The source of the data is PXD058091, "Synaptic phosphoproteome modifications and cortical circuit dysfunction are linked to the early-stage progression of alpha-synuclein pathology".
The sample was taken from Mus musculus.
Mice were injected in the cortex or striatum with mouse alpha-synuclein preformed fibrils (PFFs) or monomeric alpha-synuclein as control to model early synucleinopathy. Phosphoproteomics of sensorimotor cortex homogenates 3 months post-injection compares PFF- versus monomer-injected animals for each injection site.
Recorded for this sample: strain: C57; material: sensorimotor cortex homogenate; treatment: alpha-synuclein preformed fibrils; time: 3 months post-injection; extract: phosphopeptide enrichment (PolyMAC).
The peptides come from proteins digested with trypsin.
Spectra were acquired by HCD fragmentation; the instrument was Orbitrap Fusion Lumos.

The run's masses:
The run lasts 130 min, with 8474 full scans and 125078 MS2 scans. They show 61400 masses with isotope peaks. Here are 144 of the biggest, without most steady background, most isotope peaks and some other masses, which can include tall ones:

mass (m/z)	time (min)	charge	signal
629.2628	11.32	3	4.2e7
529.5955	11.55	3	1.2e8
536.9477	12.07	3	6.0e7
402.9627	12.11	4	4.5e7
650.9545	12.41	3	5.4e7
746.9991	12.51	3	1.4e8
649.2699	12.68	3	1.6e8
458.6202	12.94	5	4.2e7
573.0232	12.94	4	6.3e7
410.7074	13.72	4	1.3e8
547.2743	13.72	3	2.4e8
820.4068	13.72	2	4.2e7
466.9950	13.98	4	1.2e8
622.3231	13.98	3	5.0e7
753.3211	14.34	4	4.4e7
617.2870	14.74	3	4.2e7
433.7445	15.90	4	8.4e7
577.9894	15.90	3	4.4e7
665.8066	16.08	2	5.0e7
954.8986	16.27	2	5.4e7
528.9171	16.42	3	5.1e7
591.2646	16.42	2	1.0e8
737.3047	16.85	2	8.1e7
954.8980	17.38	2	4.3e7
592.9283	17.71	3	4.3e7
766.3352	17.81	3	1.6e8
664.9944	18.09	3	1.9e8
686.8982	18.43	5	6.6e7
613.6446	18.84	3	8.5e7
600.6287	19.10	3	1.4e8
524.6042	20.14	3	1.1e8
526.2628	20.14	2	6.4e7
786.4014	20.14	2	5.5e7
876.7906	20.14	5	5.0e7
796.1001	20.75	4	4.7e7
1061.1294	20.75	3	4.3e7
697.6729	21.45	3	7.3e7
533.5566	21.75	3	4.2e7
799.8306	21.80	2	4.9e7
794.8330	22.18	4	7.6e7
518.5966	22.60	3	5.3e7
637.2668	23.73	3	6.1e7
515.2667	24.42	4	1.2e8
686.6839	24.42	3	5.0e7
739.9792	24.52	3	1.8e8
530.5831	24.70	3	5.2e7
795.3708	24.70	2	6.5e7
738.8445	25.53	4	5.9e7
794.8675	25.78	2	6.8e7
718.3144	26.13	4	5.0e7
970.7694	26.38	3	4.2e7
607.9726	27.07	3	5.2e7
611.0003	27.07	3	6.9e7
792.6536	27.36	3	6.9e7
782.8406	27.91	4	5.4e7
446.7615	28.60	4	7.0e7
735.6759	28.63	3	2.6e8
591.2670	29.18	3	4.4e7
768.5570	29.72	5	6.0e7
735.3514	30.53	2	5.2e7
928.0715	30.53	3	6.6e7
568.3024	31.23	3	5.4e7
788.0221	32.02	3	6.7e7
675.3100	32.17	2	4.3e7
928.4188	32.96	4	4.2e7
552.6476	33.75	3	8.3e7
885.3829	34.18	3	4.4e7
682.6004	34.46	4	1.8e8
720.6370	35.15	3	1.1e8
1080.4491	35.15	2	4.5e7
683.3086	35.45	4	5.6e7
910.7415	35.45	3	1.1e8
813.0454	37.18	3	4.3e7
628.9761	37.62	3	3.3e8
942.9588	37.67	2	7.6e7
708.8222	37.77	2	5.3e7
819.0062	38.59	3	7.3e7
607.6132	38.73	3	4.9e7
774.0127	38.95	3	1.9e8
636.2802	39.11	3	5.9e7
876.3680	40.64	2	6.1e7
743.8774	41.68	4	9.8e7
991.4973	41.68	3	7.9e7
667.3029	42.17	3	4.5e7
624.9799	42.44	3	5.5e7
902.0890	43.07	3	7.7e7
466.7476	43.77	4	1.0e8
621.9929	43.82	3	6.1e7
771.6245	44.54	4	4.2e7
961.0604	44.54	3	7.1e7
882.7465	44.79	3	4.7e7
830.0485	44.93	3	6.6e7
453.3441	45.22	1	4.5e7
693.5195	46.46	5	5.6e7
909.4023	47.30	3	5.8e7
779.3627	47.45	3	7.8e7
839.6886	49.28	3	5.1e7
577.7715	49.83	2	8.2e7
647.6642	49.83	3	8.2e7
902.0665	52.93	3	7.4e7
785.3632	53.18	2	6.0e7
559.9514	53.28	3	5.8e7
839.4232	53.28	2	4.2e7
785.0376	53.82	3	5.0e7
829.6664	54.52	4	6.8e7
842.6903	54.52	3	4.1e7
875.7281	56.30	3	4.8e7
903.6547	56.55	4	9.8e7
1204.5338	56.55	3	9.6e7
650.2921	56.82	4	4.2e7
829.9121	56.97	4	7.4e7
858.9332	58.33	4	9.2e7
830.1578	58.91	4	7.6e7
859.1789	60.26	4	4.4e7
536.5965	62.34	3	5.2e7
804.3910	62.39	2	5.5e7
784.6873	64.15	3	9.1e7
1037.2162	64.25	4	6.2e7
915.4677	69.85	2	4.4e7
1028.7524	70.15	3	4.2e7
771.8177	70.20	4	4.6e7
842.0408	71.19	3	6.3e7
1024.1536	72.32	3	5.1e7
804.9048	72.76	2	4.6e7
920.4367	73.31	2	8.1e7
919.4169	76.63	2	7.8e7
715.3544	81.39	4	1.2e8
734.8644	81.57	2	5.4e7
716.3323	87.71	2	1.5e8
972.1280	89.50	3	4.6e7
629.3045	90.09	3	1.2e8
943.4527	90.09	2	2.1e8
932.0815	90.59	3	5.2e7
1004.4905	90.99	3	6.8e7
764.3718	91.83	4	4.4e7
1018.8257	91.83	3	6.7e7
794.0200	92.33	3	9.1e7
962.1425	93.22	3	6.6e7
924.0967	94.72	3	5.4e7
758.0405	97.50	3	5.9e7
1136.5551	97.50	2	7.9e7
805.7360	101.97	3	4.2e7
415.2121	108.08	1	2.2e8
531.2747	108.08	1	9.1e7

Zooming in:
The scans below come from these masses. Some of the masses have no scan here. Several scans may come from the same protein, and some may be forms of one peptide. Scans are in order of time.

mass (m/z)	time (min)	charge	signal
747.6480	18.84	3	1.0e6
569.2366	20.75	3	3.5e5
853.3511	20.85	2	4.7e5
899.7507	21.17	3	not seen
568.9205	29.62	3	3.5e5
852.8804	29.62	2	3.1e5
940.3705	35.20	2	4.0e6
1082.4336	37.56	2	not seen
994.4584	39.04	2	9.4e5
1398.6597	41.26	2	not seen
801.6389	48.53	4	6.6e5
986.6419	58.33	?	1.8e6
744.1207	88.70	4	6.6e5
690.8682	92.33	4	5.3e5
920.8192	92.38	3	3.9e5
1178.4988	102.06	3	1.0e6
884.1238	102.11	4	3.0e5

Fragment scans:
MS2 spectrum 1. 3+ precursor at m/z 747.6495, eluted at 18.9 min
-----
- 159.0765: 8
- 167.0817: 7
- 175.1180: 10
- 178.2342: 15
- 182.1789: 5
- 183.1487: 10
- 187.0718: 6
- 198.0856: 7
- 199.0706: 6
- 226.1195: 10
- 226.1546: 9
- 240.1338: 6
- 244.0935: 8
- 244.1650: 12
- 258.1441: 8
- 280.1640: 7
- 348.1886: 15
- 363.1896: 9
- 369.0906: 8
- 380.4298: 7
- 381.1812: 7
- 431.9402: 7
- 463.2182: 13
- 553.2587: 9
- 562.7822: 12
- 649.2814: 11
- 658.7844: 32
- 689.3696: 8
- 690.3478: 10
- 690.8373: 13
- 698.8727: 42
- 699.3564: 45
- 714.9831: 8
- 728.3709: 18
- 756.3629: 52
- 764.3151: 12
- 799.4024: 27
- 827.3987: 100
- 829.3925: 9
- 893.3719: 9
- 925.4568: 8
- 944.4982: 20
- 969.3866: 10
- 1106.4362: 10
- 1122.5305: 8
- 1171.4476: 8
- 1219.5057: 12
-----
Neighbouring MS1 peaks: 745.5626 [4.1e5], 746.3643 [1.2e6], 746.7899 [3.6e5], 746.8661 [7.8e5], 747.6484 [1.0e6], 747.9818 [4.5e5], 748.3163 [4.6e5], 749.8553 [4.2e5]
Assignments: {"y3": 348.1886, "y4": 463.2182, "y6": 649.2814, "y13-H3PO4 2+": 658.7844, "precursor-H3PO4 3+": 714.9831, "a7": 728.3709, "b7": 756.3629, "y7": 764.3151, "b8": 827.3987, "y11-H3PO4": 1106.4362, "y12-H3PO4": 1219.5057}
Best hit: TARPNSEAPLS(ph)GSEDADDSNK
Estimated confidence: toss-up
Could also be: TARPNSEAPLSGS(ph)EDADDSNK (toss-up)
Same sequence; the site is what is uncertain.

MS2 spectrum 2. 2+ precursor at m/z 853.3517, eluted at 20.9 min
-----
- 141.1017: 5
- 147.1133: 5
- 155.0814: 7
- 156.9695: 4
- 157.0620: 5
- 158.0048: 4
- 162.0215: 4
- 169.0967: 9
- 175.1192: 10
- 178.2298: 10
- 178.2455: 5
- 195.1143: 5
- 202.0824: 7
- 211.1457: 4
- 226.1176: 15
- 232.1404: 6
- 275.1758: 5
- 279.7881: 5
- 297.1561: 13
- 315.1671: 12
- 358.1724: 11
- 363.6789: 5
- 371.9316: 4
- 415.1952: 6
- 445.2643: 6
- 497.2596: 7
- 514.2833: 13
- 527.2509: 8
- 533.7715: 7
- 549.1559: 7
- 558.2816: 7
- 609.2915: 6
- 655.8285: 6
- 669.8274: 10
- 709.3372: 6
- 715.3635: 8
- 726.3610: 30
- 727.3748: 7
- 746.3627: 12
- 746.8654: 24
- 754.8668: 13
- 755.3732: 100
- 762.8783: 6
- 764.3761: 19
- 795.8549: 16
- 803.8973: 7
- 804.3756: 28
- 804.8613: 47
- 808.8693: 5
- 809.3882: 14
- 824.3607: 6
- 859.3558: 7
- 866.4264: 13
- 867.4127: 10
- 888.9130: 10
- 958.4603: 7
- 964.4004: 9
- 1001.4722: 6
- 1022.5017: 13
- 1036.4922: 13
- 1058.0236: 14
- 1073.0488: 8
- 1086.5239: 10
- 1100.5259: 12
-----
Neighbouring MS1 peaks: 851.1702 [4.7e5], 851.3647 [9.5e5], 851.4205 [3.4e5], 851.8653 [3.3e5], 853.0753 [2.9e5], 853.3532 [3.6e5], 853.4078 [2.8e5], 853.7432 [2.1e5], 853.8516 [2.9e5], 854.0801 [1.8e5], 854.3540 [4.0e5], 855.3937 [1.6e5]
Assignments: {"y1": 175.1192, "b2": 202.0824, "y2": 232.1404, "b3-H2O": 297.1561, "b3": 315.1671, "y4": 445.2643, "y5-H3PO4": 514.2833, "b5-H2O": 527.2509, "y7-H3PO4": 726.3610, "y9-H3PO4": 964.4004}
Best hit: NSLETVGT(ph)PDS(ph)GRGR
Estimated confidence: very likely

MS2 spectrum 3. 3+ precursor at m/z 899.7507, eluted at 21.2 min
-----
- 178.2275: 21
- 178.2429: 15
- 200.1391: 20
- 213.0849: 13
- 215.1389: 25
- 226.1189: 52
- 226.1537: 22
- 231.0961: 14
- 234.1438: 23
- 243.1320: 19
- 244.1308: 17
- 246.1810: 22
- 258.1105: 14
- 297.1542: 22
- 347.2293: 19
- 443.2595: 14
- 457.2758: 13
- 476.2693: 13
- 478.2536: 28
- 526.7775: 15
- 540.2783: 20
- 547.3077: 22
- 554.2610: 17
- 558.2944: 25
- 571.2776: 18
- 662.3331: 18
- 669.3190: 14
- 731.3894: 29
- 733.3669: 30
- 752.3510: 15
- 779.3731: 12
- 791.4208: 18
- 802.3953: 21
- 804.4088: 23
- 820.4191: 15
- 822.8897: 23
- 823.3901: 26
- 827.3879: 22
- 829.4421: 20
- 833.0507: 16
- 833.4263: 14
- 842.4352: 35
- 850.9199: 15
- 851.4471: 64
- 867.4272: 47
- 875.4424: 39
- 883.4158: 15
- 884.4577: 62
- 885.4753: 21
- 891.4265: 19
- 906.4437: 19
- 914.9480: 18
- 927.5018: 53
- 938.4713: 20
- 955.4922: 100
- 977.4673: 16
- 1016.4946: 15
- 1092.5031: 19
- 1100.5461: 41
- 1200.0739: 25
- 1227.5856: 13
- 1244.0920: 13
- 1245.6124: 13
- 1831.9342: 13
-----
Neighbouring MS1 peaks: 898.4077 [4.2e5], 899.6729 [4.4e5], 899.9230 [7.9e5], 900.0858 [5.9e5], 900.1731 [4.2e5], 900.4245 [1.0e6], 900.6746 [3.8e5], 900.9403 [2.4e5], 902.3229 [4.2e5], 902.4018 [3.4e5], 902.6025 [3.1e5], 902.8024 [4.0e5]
Assignments: {"y2": 234.1438, "y3": 347.2293, "internal SNKL": 443.2595, "b9 2+": 478.2536, "b10 2+": 526.7775, "y7": 791.4208, "y16-H3PO4 2+": 822.8897, "y16-H3PO4 2+ isotope": 823.3901, "b8-NH3": 867.4272, "b8": 884.4577, "y8": 906.4437, "a9": 927.5018, "b9-NH3": 938.4713, "b9": 955.4922, "y10": 1092.5031}
Best hit: KTARPNSEAPLS(ph)GSEDADDSNKLSK
Estimated confidence: toss-up
Could also be: KTARPNSEAPLSGS(ph)EDADDSNKLSK (toss-up)
Same sequence; the site is what is uncertain.

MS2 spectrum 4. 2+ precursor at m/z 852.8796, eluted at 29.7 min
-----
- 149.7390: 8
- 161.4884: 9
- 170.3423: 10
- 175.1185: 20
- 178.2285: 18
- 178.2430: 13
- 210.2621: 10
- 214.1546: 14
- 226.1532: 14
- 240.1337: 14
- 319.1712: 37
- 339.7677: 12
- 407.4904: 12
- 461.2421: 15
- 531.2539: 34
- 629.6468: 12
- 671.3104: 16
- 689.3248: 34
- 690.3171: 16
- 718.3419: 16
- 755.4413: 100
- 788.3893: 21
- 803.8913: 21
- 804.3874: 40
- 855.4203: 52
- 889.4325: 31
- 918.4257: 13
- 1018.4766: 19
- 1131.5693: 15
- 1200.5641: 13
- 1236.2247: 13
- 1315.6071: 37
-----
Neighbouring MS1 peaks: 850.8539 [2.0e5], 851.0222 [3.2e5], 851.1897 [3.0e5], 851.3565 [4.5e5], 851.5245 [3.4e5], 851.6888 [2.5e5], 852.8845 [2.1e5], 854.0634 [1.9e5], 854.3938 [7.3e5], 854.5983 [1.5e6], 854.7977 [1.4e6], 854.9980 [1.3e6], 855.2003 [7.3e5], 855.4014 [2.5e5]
Assignments: {"y1": 175.1185, "y3": 319.1712, "y5": 531.2539, "y7-H2O": 671.3104, "y7": 689.3248, "y8": 788.3893, "y9": 889.4325, "y10": 1018.4766, "y11": 1131.5693, "y12-H3PO4": 1200.5641}
Best hit: YKNS(ph)LETVGTPDSGR isolated at M+1
Estimated confidence: very likely

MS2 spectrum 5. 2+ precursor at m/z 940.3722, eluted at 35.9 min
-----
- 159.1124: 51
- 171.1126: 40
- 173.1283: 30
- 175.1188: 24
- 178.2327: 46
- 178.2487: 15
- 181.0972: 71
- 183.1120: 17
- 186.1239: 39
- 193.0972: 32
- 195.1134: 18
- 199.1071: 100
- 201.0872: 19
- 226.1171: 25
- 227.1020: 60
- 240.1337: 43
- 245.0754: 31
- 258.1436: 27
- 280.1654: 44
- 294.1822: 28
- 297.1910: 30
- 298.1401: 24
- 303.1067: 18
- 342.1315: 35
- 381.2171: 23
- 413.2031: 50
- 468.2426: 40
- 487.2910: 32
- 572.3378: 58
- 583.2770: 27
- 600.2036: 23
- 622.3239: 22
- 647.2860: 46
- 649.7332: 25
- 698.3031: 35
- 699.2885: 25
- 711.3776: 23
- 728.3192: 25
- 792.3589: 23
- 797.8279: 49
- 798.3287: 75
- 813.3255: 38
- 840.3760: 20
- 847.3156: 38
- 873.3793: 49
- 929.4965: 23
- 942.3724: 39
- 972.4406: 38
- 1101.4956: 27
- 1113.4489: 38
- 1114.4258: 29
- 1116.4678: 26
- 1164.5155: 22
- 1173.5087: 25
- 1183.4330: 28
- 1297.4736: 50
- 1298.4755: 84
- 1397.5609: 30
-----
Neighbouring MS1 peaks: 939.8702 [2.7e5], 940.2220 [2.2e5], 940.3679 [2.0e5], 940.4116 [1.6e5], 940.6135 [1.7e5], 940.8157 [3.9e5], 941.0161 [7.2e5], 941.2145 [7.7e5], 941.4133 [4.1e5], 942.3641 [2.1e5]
Assignments: {"a2": 159.1124, "y2": 294.1822, "y3": 381.2171, "internal PTVD": 413.2031, "y4": 468.2426, "y5": 583.2770, "y6": 698.3031, "y15-H3PO4 2+": 797.8279, "y15-H3PO4 2+ isotope": 798.3287, "y7": 813.3255, "y8": 942.3724, "y10": 1113.4489, "y12-H3PO4": 1297.4736, "y12-H3PO4 isotope": 1298.4755}
Best hit: SVPTVDS(ph)GNEDDDSSFK isolated at M+1
Estimated confidence: likely
Could also be: SVPT(ph)VDSGNEDDDSSFK isolated at M+1 (long shot)
Same sequence; the site is what is uncertain.

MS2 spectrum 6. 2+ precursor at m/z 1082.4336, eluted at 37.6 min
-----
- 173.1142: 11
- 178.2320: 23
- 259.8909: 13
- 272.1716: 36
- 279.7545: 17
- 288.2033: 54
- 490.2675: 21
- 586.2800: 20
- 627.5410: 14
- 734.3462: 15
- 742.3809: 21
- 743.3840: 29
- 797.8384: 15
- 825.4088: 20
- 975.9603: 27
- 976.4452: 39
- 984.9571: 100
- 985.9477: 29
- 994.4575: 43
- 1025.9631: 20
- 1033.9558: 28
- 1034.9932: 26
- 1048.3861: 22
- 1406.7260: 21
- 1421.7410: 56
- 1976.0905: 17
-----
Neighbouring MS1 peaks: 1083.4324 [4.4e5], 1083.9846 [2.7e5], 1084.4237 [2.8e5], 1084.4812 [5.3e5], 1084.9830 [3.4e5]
Assignments: {"y4": 490.2675, "b5": 586.2800, "b6": 742.3809}
Best hit: IMGFHRPGS(ph)GS(ph)EEENQTK
Estimated confidence: toss-up
Could also be: IMGFHRPGS(ph)GSEEENQT(ph)K (long shot); IMGFHRPGSGS(ph)EEENQT(ph)K (long shot)
Same sequence; the site is what is uncertain.

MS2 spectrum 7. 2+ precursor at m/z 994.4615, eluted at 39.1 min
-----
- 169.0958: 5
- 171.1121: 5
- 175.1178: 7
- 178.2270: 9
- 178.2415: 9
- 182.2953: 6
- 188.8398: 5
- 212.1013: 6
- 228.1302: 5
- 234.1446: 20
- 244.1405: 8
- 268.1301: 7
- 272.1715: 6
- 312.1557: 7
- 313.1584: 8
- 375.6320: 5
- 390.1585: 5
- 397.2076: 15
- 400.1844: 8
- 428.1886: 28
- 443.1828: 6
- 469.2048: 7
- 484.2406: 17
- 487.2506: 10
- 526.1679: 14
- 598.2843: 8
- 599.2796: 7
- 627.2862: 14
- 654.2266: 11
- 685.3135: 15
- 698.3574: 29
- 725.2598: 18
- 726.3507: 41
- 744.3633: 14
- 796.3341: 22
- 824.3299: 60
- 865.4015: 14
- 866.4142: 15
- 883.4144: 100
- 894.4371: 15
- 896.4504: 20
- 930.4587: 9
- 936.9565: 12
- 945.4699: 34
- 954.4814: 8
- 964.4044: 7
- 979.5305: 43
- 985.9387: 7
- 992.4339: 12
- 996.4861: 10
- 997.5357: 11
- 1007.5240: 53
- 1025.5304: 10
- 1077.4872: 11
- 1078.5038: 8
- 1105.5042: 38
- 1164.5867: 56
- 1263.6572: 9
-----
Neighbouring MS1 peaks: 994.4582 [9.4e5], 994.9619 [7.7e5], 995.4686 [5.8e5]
Assignments: {"internal PA": 169.0958, "internal AV": 171.1121, "y2": 234.1446, "b2": 244.1405, "b3-H3PO4": 313.1584, "internal TSNS": 390.1585, "y3": 397.2076, "internal PTSN": 400.1844, "b4-H3PO4": 428.1886, "y4": 484.2406, "b4": 526.1679, "y5": 598.2843, "b6-H3PO4": 627.2862, "b5": 654.2266, "y6": 685.3135, "b6": 725.2598, "b7-H3PO4": 726.3507, "a7": 796.3341, "b7": 824.3299, "y8-H2O": 865.4015, "y8": 883.4144, "b9-H3PO4": 894.4371, "precursor-H3PO4 2+": 945.4699, "precursor-NH3 2+": 985.9387, "b10-H3PO4": 1007.5240, "b10": 1105.5042, "y11": 1164.5867, "y12": 1263.6572}
Best hit: RSS(ph)DQAVPAIPTSNSYSK
Estimated confidence: likely
Could also be: RS(ph)SDQAVPAIPTSNSYSK (long shot)
Same sequence; the site is what is uncertain.

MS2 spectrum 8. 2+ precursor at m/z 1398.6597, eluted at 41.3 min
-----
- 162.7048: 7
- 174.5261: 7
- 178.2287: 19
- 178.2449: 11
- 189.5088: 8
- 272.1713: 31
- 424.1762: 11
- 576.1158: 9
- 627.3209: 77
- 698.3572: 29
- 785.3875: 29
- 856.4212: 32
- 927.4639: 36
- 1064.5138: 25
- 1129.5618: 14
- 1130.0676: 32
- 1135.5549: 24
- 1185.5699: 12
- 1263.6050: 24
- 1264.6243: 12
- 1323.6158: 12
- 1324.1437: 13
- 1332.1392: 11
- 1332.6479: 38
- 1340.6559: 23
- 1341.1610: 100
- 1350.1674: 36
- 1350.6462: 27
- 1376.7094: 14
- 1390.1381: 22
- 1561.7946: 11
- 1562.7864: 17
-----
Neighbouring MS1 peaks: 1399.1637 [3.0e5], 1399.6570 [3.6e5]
Assignments: {"y2": 272.1713, "b4-NH3": 424.1762, "y6": 627.3209, "y7": 698.3572, "y8": 785.3875, "y9": 856.4212, "y10": 927.4639, "y11": 1064.5138, "y23-H3PO4 2+": 1129.5618, "y23-H3PO4 2+ isotope": 1130.0676, "y12": 1135.5549, "y13": 1263.6050, "y14": 1376.7094, "precursor-NH3 2+": 1390.1381, "y16": 1561.7946, "y16 isotope": 1562.7864}
Best hit: QPSQPTTSQS(ph)LGQLQAHAASAPGSNPR
Estimated confidence: long shot
Could also be: QPSQPTTS(ph)QSLGQLQAHAASAPGSNPR (long shot); QPSQPTT(ph)SQSLGQLQAHAASAPGSNPR (long shot); QPSQPT(ph)TSQSLGQLQAHAASAPGSNPR (long shot)
Same sequence; the site is what is uncertain.

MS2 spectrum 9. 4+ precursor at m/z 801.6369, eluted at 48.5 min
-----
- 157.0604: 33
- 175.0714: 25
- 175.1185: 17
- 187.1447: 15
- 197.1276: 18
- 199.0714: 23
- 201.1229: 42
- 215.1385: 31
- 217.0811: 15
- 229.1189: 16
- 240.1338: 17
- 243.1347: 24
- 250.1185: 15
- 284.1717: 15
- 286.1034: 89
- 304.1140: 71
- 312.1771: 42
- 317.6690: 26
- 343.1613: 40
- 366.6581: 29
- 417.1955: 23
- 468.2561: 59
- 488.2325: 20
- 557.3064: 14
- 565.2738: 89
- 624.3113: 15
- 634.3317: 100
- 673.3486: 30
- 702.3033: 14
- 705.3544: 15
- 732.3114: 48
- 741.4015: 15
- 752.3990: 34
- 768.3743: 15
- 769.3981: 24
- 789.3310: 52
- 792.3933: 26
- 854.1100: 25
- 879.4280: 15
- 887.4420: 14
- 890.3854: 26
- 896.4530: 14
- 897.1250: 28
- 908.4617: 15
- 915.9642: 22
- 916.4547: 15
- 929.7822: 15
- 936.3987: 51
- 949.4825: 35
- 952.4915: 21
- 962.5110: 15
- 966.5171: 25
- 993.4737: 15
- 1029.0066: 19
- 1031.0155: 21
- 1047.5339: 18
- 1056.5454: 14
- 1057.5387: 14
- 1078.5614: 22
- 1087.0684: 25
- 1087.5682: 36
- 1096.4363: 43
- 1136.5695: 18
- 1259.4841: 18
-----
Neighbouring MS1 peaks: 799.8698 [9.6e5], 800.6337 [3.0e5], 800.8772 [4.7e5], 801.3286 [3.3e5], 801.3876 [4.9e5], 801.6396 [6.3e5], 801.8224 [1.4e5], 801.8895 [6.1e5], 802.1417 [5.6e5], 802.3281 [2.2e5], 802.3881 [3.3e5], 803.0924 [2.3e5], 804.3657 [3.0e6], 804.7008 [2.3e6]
Assignments: {"b2-H2O": 157.0604, "b2": 175.0714, "internal TI-CO": 187.1447, "internal TI-H2O": 197.1276, "internal SE-H2O": 199.0714, "internal DL-CO": 201.1229, "internal TI": 215.1385, "internal SE": 217.0811, "internal DL": 229.1189, "internal EL": 243.1347, "y2": 284.1717, "b3-H2O": 286.1034, "b3": 304.1140, "y6-H3PO4 2+": 317.6690, "internal SSAP": 343.1613, "y6 2+": 366.6581, "b4": 417.1955, "y4": 468.2561, "internal PRPSAD": 624.3113, "y6-H3PO4": 634.3317, "y13-NH3 2+": 702.3033, "y6": 732.3114, "y8-H3PO4": 792.3933, "y9-H3PO4": 879.4280, "y8": 890.3854, "y18-H3PO4 2+": 915.9642, "b18 2+": 949.4825, "y10-H3PO4": 993.4737, "b20-H2O 2+": 1047.5339, "b20 2+": 1056.5454, "y21-H3PO4 2+": 1087.0684, "y21-H3PO4 2+ isotope": 1087.5682}
Best hit: SSELEGDTITLKPRPSADLTNSSAPS(ph)PSHK isolated at M+1
Estimated confidence: very likely

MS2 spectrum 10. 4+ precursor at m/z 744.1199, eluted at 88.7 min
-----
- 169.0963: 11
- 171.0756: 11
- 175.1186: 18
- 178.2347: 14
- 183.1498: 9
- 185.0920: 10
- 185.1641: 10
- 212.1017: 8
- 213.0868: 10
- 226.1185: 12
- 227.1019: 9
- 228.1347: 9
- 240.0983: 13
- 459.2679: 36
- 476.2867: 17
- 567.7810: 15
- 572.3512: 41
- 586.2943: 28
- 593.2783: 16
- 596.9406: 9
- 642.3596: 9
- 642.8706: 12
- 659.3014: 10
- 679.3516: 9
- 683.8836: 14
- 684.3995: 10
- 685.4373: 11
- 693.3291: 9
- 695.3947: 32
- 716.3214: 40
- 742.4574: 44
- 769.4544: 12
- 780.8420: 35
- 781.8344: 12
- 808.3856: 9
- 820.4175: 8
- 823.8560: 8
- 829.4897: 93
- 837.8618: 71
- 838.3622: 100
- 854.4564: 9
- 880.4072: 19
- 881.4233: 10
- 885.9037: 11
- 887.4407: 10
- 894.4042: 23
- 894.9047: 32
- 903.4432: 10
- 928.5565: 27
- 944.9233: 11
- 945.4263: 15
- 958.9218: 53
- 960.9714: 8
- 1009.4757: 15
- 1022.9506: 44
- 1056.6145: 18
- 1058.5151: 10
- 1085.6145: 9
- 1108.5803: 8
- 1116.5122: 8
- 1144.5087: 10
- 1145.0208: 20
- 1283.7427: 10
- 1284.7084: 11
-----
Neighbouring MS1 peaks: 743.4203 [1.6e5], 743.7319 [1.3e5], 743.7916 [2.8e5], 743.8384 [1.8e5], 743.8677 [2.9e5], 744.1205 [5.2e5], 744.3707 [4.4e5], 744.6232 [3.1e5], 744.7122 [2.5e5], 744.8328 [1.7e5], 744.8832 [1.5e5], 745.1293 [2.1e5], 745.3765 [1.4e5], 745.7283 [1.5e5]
Assignments: {"y1": 175.1186, "internal NL": 228.1347, "y4": 459.2679, "y5": 572.3512, "b5": 586.2943, "b10 2+": 593.2783, "y6": 685.4373, "b12 2+": 716.3214, "y7": 742.4574, "b13 2+": 780.8420, "y15-NH3 2+": 820.4175, "y8": 829.4897, "b14 2+": 837.8618, "b14 2+ isotope": 838.3622, "b15 2+": 894.4042, "b15 2+ isotope": 894.9047, "y9": 928.5565, "b16 2+": 958.9218, "b17 2+": 1022.9506, "y10": 1056.6145, "b20 2+": 1144.5087}
Best hit: RVTNDARENEMDENLEQVSGIIGNLR isolated at M+1
Estimated confidence: very likely

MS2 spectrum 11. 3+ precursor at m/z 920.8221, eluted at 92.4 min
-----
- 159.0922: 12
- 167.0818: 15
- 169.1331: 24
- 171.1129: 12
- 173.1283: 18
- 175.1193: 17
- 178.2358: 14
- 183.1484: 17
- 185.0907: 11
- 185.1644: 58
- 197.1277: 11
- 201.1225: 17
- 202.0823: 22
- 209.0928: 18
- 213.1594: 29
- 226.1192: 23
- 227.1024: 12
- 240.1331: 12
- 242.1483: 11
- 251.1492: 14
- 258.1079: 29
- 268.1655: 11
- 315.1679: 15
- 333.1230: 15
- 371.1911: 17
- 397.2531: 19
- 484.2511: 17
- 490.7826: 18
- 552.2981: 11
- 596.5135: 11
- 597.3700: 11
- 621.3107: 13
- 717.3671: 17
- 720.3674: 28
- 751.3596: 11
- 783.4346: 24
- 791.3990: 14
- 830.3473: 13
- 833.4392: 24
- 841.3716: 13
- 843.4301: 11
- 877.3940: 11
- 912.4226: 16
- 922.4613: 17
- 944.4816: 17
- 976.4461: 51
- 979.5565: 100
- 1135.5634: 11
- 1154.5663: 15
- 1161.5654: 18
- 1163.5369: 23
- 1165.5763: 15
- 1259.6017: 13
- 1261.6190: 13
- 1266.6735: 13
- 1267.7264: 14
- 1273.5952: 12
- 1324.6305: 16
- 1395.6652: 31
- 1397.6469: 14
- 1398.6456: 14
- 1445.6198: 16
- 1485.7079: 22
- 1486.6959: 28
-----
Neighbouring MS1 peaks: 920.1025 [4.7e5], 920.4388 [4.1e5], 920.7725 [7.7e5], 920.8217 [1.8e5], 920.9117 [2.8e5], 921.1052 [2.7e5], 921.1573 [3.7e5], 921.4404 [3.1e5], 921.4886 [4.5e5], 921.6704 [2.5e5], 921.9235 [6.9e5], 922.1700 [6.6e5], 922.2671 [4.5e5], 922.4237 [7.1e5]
Assignments: {"b3": 258.1079, "internal PVA": 268.1655, "b4": 371.1911, "y3": 397.2531, "y5": 597.3700, "y7": 783.4346, "b15 2+": 791.3990, "y9": 979.5565, "b11": 1161.5654, "b12": 1324.6305, "b13": 1395.6652}
Best hit: GAEILADTFKDYAVSTVPVADSLHLK
Estimated confidence: very likely

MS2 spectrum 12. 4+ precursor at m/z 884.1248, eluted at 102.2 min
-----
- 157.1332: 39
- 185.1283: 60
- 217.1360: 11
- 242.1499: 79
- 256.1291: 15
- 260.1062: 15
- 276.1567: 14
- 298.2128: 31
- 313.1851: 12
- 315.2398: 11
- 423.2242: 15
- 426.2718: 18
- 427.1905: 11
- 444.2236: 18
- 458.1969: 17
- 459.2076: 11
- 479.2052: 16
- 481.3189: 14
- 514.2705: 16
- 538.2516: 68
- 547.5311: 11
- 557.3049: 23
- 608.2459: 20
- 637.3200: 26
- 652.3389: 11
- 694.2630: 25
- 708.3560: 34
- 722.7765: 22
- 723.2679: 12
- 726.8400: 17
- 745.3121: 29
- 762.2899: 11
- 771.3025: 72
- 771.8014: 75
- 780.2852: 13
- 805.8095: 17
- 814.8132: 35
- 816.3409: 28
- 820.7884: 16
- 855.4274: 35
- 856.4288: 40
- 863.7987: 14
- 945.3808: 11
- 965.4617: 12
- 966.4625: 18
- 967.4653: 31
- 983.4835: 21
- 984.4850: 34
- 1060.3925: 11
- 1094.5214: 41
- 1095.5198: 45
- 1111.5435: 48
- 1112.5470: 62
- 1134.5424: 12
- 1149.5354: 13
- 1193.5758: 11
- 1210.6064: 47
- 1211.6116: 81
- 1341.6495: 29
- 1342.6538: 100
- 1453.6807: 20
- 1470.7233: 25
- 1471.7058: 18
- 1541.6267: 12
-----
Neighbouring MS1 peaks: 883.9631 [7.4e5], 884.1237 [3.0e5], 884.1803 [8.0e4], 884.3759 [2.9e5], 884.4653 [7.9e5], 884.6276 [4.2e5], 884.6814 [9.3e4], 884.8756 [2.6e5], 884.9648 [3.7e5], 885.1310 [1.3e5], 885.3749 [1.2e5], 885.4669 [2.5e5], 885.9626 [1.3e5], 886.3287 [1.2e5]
Assignments: {"b3-H2O": 256.1291, "b5-H2O": 458.1969, "y4": 479.2052, "y5": 608.2459, "y12-H3PO4 2+": 694.2630, "y13-H3PO4 2+": 722.7765, "y6": 745.3121, "y14-H3PO4 2+": 771.3025, "y14-H3PO4 2+ isotope": 771.8014, "y15-H3PO4 2+": 814.8132, "y7": 816.3409, "y15 2+": 863.7987, "y8": 945.3808, "b10-H2O": 984.4850, "y9": 1060.3925}
Best hit: SSVSDLVNSLTSEMLMLSPGS(ph)EEDEAHEGC(cam)SR
Estimated confidence: very likely
Looks chimeric with: ALLQMVQQFAVDFEK/2 at m/z 883.96, with b2 185.1283, y2 276.1567, b3 298.2128, y3 423.2242, b4 426.2718, y4 538.2516, y5 637.3200, y6 708.3560, y7 855.4274, y8 983.4835, y9 1111.5435, y10 1210.6064, y11 1341.6495

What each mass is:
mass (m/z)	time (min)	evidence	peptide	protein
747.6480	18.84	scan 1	TARPNSEAPLS(ph)GSEDADDSNK (site uncertain)	Eif5b
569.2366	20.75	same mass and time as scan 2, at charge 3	NSLETVGT(ph)PDS(ph)GRGR	Syt7 (or a close relative)
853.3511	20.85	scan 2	NSLETVGT(ph)PDS(ph)GRGR	Syt7 (or a close relative)
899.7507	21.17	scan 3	KTARPNSEAPLS(ph)GSEDADDSNKLSK (site uncertain)	Eif5b
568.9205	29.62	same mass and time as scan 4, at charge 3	YKNS(ph)LETVGTPDSGR isolated at M+1	Syt7 (or a close relative)
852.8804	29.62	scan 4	YKNS(ph)LETVGTPDSGR isolated at M+1	Syt7 (or a close relative)
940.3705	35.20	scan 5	SVPTVDS(ph)GNEDDDSSFK isolated at M+1 (site uncertain)	Eif5b
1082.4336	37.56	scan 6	IMGFHRPGS(ph)GS(ph)EEENQTK (only a guess)	Camlg, if the peptide is right
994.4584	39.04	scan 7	RSS(ph)DQAVPAIPTSNSYSK (site uncertain)	Mark2
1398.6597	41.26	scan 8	QPSQPTTSQS(ph)LGQLQAHAASAPGSNPR (site uncertain)	Syt7 (or a close relative)
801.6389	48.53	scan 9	SSELEGDTITLKPRPSADLTNSSAPS(ph)PSHK isolated at M+1	Mark2
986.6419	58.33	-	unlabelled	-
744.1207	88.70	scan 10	RVTNDARENEMDENLEQVSGIIGNLR isolated at M+1	Snap25
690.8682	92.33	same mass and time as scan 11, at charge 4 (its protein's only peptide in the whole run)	GAEILADTFKDYAVSTVPVADSLHLK	Ddah1 (rests on one peptide)
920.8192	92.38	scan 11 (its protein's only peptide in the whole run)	GAEILADTFKDYAVSTVPVADSLHLK	Ddah1 (rests on one peptide)
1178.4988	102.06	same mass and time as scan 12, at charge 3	SSVSDLVNSLTSEMLMLSPGS(ph)EEDEAHEGC(cam)SR	Syt7 (or a close relative)
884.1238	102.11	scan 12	SSVSDLVNSLTSEMLMLSPGS(ph)EEDEAHEGC(cam)SR	Syt7 (or a close relative)

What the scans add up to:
- Scans 1, 3 and 5: 3 peptides of Eukaryotic translation initiation factor 5B (Eif5b, Q05D44). These scans cover residues 126-150 and 209-225 of its 1216 residues.
- Scans 2, 4, 8 and 12: 4 peptides of Isoform 4 of Synaptotagmin-7 (Syt7, Q9R0N7-4). These scans cover residues 49-65, 120-146 and 266-297 of its 567 residues. Each could also come from a close relative.
- Scans 7 and 9: 2 peptides of Serine/threonine-protein kinase MARK2 (Mark2, Q05512). These scans cover residues 365-394 and 407-424 of its 776 residues.